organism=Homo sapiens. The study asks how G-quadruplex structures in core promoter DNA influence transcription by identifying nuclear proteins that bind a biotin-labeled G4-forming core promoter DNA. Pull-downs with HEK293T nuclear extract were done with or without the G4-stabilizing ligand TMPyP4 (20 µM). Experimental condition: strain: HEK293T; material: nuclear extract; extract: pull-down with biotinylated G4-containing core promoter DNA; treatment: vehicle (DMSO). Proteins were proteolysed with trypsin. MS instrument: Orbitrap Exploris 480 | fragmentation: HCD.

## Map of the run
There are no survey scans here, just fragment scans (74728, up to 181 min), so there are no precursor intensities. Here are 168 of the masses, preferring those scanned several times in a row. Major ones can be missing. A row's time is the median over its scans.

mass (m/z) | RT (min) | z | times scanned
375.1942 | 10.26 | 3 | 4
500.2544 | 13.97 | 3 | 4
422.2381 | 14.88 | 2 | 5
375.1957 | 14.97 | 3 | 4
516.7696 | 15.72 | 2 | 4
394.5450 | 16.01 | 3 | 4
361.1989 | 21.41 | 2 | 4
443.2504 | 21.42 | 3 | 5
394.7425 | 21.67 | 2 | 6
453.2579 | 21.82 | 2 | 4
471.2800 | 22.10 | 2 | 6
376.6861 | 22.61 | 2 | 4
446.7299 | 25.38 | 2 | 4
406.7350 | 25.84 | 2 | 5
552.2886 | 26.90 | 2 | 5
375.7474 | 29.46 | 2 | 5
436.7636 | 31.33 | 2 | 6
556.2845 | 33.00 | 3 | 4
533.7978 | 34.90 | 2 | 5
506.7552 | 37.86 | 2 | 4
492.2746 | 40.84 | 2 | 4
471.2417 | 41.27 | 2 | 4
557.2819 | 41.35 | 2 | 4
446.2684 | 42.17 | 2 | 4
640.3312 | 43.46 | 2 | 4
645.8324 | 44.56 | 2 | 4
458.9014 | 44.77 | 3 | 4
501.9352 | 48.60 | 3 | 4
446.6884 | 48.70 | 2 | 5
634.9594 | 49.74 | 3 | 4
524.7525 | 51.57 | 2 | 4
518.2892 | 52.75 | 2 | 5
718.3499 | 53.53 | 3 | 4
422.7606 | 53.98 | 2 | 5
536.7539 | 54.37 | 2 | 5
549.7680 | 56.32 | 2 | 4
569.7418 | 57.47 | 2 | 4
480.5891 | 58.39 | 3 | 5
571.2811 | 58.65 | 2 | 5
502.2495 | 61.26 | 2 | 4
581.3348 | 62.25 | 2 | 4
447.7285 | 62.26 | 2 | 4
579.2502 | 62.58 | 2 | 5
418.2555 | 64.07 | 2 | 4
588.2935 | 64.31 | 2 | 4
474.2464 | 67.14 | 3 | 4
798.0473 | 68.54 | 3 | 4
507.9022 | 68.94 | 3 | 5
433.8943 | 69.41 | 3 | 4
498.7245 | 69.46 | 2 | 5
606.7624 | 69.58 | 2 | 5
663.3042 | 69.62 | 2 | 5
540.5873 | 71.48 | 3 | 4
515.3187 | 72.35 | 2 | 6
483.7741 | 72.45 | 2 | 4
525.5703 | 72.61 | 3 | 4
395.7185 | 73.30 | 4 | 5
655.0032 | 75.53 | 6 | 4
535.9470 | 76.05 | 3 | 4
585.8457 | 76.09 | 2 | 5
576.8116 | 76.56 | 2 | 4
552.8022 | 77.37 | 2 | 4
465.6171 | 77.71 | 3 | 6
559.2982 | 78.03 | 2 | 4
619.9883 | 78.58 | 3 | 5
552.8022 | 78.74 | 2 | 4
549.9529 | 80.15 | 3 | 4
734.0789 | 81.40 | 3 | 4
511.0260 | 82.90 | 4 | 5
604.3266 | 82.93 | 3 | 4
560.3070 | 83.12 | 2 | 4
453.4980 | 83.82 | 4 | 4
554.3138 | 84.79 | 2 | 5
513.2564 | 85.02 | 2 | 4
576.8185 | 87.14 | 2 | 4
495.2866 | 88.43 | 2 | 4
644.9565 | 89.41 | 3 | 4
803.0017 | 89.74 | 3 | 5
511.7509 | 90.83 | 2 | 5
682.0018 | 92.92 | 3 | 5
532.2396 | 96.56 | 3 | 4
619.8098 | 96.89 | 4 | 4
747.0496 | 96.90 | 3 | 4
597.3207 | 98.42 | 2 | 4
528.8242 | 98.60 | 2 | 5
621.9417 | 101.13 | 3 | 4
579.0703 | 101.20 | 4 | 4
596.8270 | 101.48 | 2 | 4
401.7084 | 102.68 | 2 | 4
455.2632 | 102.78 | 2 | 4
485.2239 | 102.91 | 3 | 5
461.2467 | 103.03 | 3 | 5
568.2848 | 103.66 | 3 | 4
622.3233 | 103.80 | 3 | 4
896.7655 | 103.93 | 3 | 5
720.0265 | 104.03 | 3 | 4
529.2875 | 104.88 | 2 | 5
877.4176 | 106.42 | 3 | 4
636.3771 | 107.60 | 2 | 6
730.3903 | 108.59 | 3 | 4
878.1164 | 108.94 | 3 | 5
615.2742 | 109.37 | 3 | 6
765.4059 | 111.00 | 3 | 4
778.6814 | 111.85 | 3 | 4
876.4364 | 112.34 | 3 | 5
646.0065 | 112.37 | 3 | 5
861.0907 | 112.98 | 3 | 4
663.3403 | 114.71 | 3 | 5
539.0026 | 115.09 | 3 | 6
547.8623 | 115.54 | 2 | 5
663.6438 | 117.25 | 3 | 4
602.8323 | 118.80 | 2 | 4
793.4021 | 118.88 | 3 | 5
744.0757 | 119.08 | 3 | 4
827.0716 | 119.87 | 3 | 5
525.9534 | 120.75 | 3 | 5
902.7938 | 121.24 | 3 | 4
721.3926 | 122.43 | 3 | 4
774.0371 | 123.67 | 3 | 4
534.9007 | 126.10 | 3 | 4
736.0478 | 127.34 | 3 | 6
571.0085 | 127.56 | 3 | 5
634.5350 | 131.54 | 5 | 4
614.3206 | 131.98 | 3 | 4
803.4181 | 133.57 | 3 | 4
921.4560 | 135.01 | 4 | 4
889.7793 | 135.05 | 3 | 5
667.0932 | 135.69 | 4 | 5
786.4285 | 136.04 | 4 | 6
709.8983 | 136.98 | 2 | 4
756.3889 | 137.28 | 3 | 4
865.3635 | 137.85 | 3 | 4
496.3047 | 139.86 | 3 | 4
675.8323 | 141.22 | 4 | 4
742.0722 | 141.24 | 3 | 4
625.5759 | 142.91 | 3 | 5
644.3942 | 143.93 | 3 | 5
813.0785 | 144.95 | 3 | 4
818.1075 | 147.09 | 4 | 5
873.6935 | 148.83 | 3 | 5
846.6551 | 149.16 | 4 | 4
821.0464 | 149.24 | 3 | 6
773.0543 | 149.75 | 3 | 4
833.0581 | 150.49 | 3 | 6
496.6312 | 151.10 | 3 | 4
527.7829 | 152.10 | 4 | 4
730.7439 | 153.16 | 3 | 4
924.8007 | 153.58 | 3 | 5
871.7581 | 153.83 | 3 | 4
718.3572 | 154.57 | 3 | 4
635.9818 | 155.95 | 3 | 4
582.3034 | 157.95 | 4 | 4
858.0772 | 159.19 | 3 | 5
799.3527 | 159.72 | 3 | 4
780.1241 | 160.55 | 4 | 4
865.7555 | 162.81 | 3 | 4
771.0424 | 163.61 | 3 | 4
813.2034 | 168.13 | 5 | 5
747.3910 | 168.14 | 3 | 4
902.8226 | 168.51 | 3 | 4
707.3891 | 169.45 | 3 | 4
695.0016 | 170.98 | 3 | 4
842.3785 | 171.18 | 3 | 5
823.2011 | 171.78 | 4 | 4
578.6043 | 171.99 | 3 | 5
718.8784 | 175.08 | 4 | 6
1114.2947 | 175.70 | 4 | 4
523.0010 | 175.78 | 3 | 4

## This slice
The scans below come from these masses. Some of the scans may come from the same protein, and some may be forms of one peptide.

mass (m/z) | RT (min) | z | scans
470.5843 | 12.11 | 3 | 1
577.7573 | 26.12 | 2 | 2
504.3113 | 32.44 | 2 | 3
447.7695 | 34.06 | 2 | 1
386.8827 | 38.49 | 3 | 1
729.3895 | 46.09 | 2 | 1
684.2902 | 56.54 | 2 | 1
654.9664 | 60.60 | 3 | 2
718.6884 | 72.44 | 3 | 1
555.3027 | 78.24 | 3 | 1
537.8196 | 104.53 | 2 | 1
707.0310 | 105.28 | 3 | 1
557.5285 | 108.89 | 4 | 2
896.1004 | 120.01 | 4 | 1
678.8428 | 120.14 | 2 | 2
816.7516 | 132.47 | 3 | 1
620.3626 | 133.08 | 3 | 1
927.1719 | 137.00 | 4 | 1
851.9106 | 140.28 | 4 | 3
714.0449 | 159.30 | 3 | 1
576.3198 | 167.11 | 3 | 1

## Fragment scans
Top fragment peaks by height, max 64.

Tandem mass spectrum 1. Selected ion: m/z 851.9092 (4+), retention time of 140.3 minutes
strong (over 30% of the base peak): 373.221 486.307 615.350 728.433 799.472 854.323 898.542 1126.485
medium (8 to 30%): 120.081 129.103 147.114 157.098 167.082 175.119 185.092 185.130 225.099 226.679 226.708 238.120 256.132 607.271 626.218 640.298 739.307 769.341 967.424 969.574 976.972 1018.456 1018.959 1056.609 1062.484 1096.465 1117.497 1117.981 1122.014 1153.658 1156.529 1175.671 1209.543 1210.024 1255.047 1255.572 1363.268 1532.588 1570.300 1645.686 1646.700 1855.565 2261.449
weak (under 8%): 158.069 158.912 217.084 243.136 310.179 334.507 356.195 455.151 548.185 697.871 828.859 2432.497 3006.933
Shortlist: {"SHDDGNIDLESDSFLKFDSEPSAVALELPTR": 0.99}
From: Protein SON (SON, P18583)
Annotated peaks: y7 799.472; y6 728.433; y5 615.350; y4 486.307; y3 373.221; b20^2+ 1126.485; b8 854.323; y8 898.542; internal-PS-18 167.082; internal-PSA-18 238.120; Imm-F 120.081; b10 1096.465; b2 225.099; b9 967.424; b18^2+ isotope 1018.959; b7 739.307; b22-18^2+ 1209.543; b20-17^2+ 1117.981; internal-PSA 256.132; y11 1153.658; y9 969.574; b15 isotope 1646.700; b6 626.218; b20-18^2+ 1117.497; b15 1645.686; y1 175.119; internal-PS 185.092; y10 1056.609; b18^2+ 1018.456; internal-AL 185.130; b22-17^2+ 1210.024; internal-PS-28 157.098; b4 455.151; internal-LE 243.136; y3-17 356.195; internal-ES 217.084

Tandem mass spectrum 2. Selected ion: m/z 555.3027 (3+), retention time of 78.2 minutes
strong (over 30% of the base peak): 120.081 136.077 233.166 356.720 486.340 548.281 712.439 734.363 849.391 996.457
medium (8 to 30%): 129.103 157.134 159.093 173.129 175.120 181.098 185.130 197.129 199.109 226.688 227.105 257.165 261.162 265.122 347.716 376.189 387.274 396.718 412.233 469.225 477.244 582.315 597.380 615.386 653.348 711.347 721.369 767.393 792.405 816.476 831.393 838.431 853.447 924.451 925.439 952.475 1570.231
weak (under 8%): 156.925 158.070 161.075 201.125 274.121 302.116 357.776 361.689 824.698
Shortlist: {"SLMHLANANPEVLVR": 0.99}
From: Helicase POLQ-like (HELQ, Q8TDG4)
Annotated peaks: y6 712.439; y4 486.340; y6^2+ 356.720; y5 615.386; a2 173.129; y3 387.274; y1 175.120; b8 838.431; y5-18 597.380; b4 469.225; b5 582.315; b6 653.348; b7 767.393; y6-18^2+ 347.716; y2-17 257.165; b9 952.475; b2 201.125
Apparently also in the isolation window: LFDWANTSR, 2+, precursor 555.27. Ions: b2 261.162; b3 376.189; y4 477.244; y5 548.281; y6 734.363; y7 849.391; y8 996.457

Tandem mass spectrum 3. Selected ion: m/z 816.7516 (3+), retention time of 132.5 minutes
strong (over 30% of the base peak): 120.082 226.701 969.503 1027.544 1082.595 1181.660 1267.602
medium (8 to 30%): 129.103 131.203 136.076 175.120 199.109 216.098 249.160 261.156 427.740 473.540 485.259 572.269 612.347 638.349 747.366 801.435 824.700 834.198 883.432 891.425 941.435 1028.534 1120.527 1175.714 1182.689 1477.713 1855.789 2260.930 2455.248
Shortlist: {"RQVLDLEDLVFTQGSHFMANK": 0.99}
From: U5 small nuclear ribonucleoprotein 200 kDa helicase (SNRNP200, O75643)
Annotated peaks: b8 969.503; b9 1082.595; Imm-F 120.082; b10 1181.660; y11 1267.602; y1-18 129.103; y8 891.425; y10 1120.527; b5 612.347; b8^2+ 485.259; y2 261.156; b4^2+ 249.160; y6 747.366; b7^2+ 427.740

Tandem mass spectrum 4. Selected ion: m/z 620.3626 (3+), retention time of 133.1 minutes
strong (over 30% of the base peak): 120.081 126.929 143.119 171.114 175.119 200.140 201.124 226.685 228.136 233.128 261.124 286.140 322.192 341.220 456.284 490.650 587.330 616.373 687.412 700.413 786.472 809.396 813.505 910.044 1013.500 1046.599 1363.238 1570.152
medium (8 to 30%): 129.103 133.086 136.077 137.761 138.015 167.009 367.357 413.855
Shortlist: {"KDVLMILPYVAIVQEK": 0.90}
From: Helicase POLQ-like (HELQ, Q8TDG4)
Annotated peaks: y6 687.412; b7 813.505; b6 700.413; b4 456.284; y5 616.373; b5 587.330; internal-IVQ 341.220; y7 786.472; y9 1046.599; y1-18 129.103; Imm-Y 136.077

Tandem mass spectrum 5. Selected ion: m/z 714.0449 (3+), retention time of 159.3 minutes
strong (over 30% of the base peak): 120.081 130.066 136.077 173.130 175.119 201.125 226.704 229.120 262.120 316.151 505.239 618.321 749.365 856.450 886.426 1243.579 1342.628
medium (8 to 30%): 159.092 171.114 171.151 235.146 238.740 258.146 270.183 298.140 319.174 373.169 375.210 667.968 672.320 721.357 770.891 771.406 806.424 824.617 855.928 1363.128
Shortlist: {"IDSLGLVVVDELHMIGEGSR isolated at M+1": 0.99}
From: Helicase POLQ-like (HELQ, Q8TDG4)
Annotated peaks: b2 229.120; y11 1243.579; b3 316.151; y8 886.426; y7 749.365; y5 505.239; y12 1342.628; y1 175.119; y6 618.321; a2 201.125; internal-GLV 270.183; y13^2+ 721.357; y14^2+ 770.891; y3 319.174; internal-SLG 258.146; internal-LG 171.114; b3-18 298.140

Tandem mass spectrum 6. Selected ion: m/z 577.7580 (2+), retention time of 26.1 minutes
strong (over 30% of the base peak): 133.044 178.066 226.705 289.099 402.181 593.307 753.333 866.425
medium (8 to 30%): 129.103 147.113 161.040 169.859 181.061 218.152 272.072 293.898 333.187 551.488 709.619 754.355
Shortlist: {"C[+57.0215]QIC[+57.0215]PYASR": 0.50, "C[+57.0215]QLC[+57.0215]PYASR": 0.50}
From: Zinc finger protein 64 (ZFP64, Q9NTW7)
Annotated peaks (best match): y6 753.333; y5 593.307; b2 289.099; y7 866.425; a1 133.044; b3 402.181; b2-17 272.072; y3 333.187

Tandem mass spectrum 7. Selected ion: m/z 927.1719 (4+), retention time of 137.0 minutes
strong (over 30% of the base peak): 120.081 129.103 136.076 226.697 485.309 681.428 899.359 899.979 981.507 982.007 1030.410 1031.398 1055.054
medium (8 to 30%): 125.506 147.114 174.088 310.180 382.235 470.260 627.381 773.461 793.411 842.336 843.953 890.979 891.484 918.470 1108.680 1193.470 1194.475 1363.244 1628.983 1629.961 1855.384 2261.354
Shortlist: {"VKLDFVAPATGAHNYTLYFMSDAYMGC[+57.0215]DQEYK": 0.90}
From: U5 small nuclear ribonucleoprotein 200 kDa helicase (SNRNP200, O75643)
Annotated peaks: b18^2+ isotope 982.007; Imm-Y 136.076; y7 899.359; Imm-F 120.081; b18^2+ 981.507; y8 1030.410; b19^2+ 1055.054; b17^2+ 899.979; y1-18 129.103; b17-17^2+ 891.484; y9 isotope 1194.475; y2 310.180; y9 1193.470; b7 773.461; b17-18^2+ 890.979; y1 147.114; y6 842.336

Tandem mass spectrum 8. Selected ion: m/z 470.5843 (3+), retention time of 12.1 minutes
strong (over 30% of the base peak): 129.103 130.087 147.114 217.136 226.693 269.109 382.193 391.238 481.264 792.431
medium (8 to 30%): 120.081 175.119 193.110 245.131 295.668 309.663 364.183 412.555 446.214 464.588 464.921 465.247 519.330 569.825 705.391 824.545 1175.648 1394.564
Shortlist: {"HMIVHSGEKPFK": 0.99}
From: Zinc finger protein 64 (ZFP64, Q9NTW7)
Annotated peaks: y1-18 129.103; b4 481.264; b2 269.109; y3 391.238; y7 792.431; b3 382.193; y1-17 130.087; y1 147.114; internal-MI-28 217.136; y8^2+ 465.247; prec-18^3+ isotope 464.921; y6 705.391; prec-18^3+ 464.588; b5^2+ 309.663; internal-MI 245.131; b3-18 364.183; b8^2+ 446.214; y4 519.330; Imm-F 120.081

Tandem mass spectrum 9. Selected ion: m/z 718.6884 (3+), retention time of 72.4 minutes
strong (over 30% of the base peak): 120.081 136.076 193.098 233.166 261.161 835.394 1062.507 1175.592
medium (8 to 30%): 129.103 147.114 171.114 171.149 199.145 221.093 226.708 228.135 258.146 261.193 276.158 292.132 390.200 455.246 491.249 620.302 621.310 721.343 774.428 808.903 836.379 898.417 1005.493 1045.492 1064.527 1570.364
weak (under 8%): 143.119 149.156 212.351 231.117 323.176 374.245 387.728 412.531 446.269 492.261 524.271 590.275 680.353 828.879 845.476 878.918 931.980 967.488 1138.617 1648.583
Shortlist: {"GYAFVHFETQEAADKAIEK": 0.90}
From: Polyadenylate-binding protein 4 (PABPC4, Q13310)
Annotated peaks: Imm-F 120.081; a2 193.098; Imm-Y 136.076; b2 221.093; y1-18 129.103; y1 147.114; y14^2+ 808.903; b3 292.132; internal-AFVH 455.246; y7 774.428; y2-18 258.146; y2 276.158; y17^2+ 967.488; y8 845.476; y7^2+ 387.728; y16^2+ 931.980
Apparently also in the isolation window: LFIGGLNTETNEK, 2+, precursor 718.38. Ions: b2 261.161; b3 374.245; y3 390.200; y4 491.249; y6 721.343; y9 1005.493; y10 1062.507; y11 1175.592

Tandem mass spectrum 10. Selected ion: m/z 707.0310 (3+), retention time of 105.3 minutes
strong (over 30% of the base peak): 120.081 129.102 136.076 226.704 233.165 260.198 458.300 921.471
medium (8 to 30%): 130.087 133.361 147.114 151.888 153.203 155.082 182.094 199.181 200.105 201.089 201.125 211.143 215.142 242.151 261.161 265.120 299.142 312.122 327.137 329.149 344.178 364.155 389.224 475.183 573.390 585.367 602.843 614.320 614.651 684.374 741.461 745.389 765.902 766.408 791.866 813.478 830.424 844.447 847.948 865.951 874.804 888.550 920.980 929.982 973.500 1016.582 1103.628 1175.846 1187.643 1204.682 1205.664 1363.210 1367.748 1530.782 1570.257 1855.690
Shortlist: {"FLQAEYYTSQFRPVELK": 0.99}
From: Helicase POLQ-like (HELQ, Q8TDG4)
Annotated peaks: Imm-Y 136.076; Imm-F 120.081; a2 233.165; y1-18 129.102; y2 260.198; y15-17^2+ 921.471; y11 1367.748; y10 1204.682; y12^2+ isotope 766.408; y9 1103.628; y11^2+ 684.374; y1 147.114; b2 261.161; y14^2+ 865.951; y1-17 130.087; y10^2+ 602.843; internal-YY-28 299.142; y13^2+ 830.424; y12^2+ 765.902; y12 1530.782; internal-YT 265.120; internal-QA 200.105; b3 389.224; internal-AE 201.089; y7 888.550; y15^2+ 929.982; y6 741.461; internal-QAE 329.149; y5 585.367; internal-YY 327.137; y8 1016.582; y10-17 1187.643; internal-LQ 242.151; y15-18^2+ 920.980; internal-AEY 364.155

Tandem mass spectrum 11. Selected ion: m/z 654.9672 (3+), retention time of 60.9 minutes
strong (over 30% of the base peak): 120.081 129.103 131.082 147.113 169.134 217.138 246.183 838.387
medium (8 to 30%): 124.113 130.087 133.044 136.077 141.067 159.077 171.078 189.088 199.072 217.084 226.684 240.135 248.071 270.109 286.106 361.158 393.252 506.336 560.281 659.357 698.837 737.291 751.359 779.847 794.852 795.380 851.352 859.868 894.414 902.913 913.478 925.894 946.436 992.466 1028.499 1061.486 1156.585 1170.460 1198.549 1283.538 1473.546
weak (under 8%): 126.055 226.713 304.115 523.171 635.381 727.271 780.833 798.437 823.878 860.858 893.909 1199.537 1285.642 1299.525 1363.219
Shortlist: {"ASESSSEEKDDYEIFVK": 0.99}
From: Protein SON (SON, P18583)
Annotated peaks: y1 147.113; y2 246.183; y1-18 129.103; a2 131.082; y14^2+ 838.387; Imm-F 120.081; y3 393.252; y1-17 130.087; internal-SE-28 189.088; b2 159.077; internal-SE 217.084; internal-SE-18 199.072; b2-18 141.067; Imm-Y 136.077; y8 1028.499; y4 506.336; y16^2+ 946.436; y9 1156.585; b3-18 270.109; y15^2+ 902.913; y12^2+ 751.359; y7 913.478; y15-18^2+ isotope 894.414; internal-SES-18 286.106; y11-18^2+ 698.837; y5 635.381; y6 798.437; internal-SES 304.115; y15-18^2+ 893.909; y10 1285.642; internal-DDYE 523.171

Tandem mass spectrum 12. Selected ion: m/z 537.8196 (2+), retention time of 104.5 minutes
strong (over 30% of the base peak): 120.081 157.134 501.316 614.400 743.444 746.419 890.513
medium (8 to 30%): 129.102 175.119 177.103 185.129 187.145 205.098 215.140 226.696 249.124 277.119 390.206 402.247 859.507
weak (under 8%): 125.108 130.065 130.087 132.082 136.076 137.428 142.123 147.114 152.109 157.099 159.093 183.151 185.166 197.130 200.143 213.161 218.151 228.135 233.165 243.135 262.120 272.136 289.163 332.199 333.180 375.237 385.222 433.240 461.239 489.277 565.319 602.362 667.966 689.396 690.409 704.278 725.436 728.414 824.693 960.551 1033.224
Shortlist: {"AIFEIVLNR": 0.99}
From: U5 small nuclear ribonucleoprotein 200 kDa helicase (SNRNP200, O75643)
Annotated peaks: Imm-F 120.081; y7 890.513; y5 614.400; a2 157.134; y6 743.444; y4 501.316; internal-FE 277.119; b2 185.129; internal-FE-28 249.124; y3 402.247; y1 175.119; internal-EI-28 215.140; internal-IFE 390.206; y2 289.163; y2-17 272.136; y3-17 385.222; y6-18 725.436; b3 332.199; internal-IV-28 185.166; b4 461.239; internal-IV 213.161; internal-LN 228.135; internal-EI 243.135

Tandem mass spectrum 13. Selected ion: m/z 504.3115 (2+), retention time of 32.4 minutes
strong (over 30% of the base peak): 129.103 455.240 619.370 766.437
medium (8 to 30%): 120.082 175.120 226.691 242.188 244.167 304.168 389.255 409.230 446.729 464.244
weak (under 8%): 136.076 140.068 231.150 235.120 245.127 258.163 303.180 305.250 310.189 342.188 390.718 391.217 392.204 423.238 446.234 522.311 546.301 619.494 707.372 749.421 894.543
Shortlist: {"IKFPLPHR": 0.99}
From: Large ribosomal subunit protein eL20 (RPL18A, Q02543)
Annotated peaks: y5 619.370; y6 766.437; y1 175.120; b3 389.255; y3 409.230; b2 242.188; Imm-F 120.082; y3-17 392.204; y6-17 749.421; y5^2+ 310.189; internal-PH 235.120; y4 522.311; y7 894.543

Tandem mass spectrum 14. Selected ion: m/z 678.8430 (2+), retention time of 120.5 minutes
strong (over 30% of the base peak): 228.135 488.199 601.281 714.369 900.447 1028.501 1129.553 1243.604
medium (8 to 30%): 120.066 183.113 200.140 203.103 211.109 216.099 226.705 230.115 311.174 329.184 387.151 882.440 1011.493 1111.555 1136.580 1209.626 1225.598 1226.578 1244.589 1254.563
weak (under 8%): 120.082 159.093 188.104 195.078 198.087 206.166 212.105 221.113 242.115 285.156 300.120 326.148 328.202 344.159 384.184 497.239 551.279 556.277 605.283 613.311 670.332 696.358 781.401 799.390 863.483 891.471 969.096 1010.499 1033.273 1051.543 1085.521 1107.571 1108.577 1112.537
Shortlist: no reliable match

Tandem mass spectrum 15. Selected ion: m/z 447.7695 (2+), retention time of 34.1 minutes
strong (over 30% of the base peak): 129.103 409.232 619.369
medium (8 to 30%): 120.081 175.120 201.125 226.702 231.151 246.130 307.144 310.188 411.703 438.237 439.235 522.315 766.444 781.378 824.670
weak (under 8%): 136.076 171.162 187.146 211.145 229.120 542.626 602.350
Compared with scan 13, the neutral mass is about 113.08 Da lighter. Shared peaks include scan 13's y1, y3, y4, y5, y5^2+ and y6.
Shortlist: {"KFPLPHR": 0.99}
From: Large ribosomal subunit protein eL20 (RPL18A, Q02543)
Annotated peaks: y5 619.369; y3 409.232; Imm-F 120.081; y1 175.120; y6 766.444; y5^2+ 310.188; y4 522.315; internal-PL 211.145

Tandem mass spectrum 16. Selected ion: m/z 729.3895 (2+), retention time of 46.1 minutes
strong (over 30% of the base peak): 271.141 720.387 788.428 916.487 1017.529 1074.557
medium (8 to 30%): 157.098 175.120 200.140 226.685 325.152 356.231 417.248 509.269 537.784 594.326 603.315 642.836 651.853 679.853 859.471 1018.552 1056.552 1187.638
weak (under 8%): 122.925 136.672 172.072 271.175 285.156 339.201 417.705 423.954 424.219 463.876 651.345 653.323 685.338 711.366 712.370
Shortlist: {"VGNLGTGAGKGELER": 0.99}
From: Serine/arginine-rich splicing factor 7 (SRSF7, Q16629)
Annotated peaks: y11 1074.557; b3 271.141; y9 916.487; y7 788.428; y10 1017.529; prec-18^2+ 720.387; y14^2+ 679.853; y5 603.315; y11^2+ 537.784; y12^2+ 594.326; y1 175.120; y8 859.471; b2 157.098; y11-18 1056.552; y10^2+ 509.269; y3 417.248; y12 1187.638; y13-17^2+ 642.836; y13^2+ 651.345; b8-17 653.323; internal-GN 172.072; internal-GNL 285.156; b5-17 424.219

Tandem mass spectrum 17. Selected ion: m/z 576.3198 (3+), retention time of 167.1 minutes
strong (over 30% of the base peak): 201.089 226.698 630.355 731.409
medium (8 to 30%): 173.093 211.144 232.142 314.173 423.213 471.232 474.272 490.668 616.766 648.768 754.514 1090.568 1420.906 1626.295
Shortlist: {"AELIPLMEVTGVLEGR": 0.90}
From: Helicase POLQ-like (HELQ, Q8TDG4)
Annotated peaks: y7 731.409; b2 201.089; y6 630.355; internal-IP 211.144; y4 474.272; y2 232.142; a2 173.093; b3 314.173; internal-PLME 471.232; y10 1090.568

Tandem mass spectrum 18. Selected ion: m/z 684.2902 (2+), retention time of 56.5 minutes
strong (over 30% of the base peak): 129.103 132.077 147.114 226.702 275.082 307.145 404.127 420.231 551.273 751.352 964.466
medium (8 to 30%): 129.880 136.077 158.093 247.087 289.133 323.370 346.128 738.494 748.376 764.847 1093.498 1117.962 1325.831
Shortlist: {"NC[+57.0215]ENVAEMIC[+57.0215]K": 0.99}
From: Helicase POLQ-like (HELQ, Q8TDG4)
Annotated peaks: y2 307.145; y6 751.352; y1-18 129.103; b2 275.082; b3 404.127; y3 420.231; y4 551.273; y1 147.114; y8 964.466; y9 1093.498; a2 247.087; y2-18 289.133

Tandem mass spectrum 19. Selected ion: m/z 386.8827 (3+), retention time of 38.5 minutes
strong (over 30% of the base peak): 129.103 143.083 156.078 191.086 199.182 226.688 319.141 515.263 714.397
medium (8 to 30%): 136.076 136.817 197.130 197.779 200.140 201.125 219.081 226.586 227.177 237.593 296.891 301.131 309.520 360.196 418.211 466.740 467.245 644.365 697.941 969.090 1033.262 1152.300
Shortlist: {"LLSMAKPVYH": 0.99}
From: U5 small nuclear ribonucleoprotein 200 kDa helicase (SNRNP200, O75643)
Annotated peaks: y1 156.078; y4 515.263; y2 319.141; a2 199.182; internal-SM-28 191.086; y6 714.397; Imm-Y 136.076; internal-AK 200.140; internal-SM 219.081; internal-PV 197.130; internal-PVY 360.196; y8^2+ 466.740; internal-LS 201.125; y2-18 301.131; y3 418.211; b2 227.177

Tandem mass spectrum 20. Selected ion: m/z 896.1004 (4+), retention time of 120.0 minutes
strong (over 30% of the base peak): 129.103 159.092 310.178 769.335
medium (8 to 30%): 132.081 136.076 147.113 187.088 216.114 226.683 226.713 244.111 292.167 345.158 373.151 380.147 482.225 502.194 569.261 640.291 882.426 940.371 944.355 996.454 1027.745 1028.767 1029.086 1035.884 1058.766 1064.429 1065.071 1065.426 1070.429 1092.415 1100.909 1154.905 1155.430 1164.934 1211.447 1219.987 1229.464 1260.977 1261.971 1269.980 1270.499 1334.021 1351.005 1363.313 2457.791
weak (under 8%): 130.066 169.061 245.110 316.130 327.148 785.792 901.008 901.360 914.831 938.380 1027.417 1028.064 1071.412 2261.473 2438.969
Shortlist: unidentified

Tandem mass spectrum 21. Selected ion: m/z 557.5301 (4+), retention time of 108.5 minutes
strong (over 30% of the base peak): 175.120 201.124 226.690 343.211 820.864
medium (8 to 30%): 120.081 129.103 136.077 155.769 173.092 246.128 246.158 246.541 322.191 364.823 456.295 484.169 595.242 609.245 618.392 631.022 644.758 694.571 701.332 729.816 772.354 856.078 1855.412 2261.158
Shortlist: unassigned

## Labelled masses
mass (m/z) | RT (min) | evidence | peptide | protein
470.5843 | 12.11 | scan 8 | HMIVHSGEKPFK | ZFP64
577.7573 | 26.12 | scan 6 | C[+57.0215]QIC[+57.0215]PYASR (I or L uncertain) | ZFP64
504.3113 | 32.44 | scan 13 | IKFPLPHR | RPL18A
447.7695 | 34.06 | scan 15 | KFPLPHR | RPL18A
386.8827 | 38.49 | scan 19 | LLSMAKPVYH | SNRNP200
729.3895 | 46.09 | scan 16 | VGNLGTGAGKGELER | SRSF7
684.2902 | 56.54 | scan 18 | NC[+57.0215]ENVAEMIC[+57.0215]K | HELQ
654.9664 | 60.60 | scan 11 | ASESSSEEKDDYEIFVK | SON
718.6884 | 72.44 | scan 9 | GYAFVHFETQEAADKAIEK | PABPC4
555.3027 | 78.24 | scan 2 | SLMHLANANPEVLVR | HELQ
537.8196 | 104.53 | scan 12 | AIFEIVLNR | SNRNP200
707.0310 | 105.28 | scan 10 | FLQAEYYTSQFRPVELK | HELQ
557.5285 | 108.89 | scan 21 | unassigned | -
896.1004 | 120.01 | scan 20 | unassigned | -
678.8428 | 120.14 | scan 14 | unassigned | -
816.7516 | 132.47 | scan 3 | RQVLDLEDLVFTQGSHFMANK | SNRNP200
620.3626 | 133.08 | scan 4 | KDVLMILPYVAIVQEK | HELQ
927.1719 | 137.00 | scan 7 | VKLDFVAPATGAHNYTLYFMSDAYMGC[+57.0215]DQEYK | SNRNP200
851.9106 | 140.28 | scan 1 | SHDDGNIDLESDSFLKFDSEPSAVALELPTR | SON
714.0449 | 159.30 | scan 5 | IDSLGLVVVDELHMIGEGSR isolated at M+1 | HELQ
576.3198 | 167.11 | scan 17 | AELIPLMEVTGVLEGR | HELQ

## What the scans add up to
- Scans 1 and 11: 2 peptides of Protein SON (SON, P18583). These scans cover residues 142-172 and 1779-1795 of its 2426 residues.
- Scans 2, 4, 5, 10, 17 and 18: 6 peptides of Helicase POLQ-like (HELQ, Q8TDG4). These scans cover residues 382-397, 454-473, 509-525, 589-599, 1008-1023 and 1034-1048 of its 1101 residues.
- Scans 3, 7, 12 and 19: 4 peptides of U5 small nuclear ribonucleoprotein 200 kDa helicase (SNRNP200, O75643). These scans cover residues 406-426, 1094-1102, 1539-1548 and 2090-2121 of its 2136 residues.
- Scans 6 and 8: 2 peptides of Zinc finger protein 64 (ZFP64, Q9NTW7). These scans cover residues 233-241 and 432-443 of its 645 residues.
- Scans 13 and 15: 2 peptides of Large ribosomal subunit protein eL20 (RPL18A, Q02543). These scans cover residues 150-157 of its 176 residues.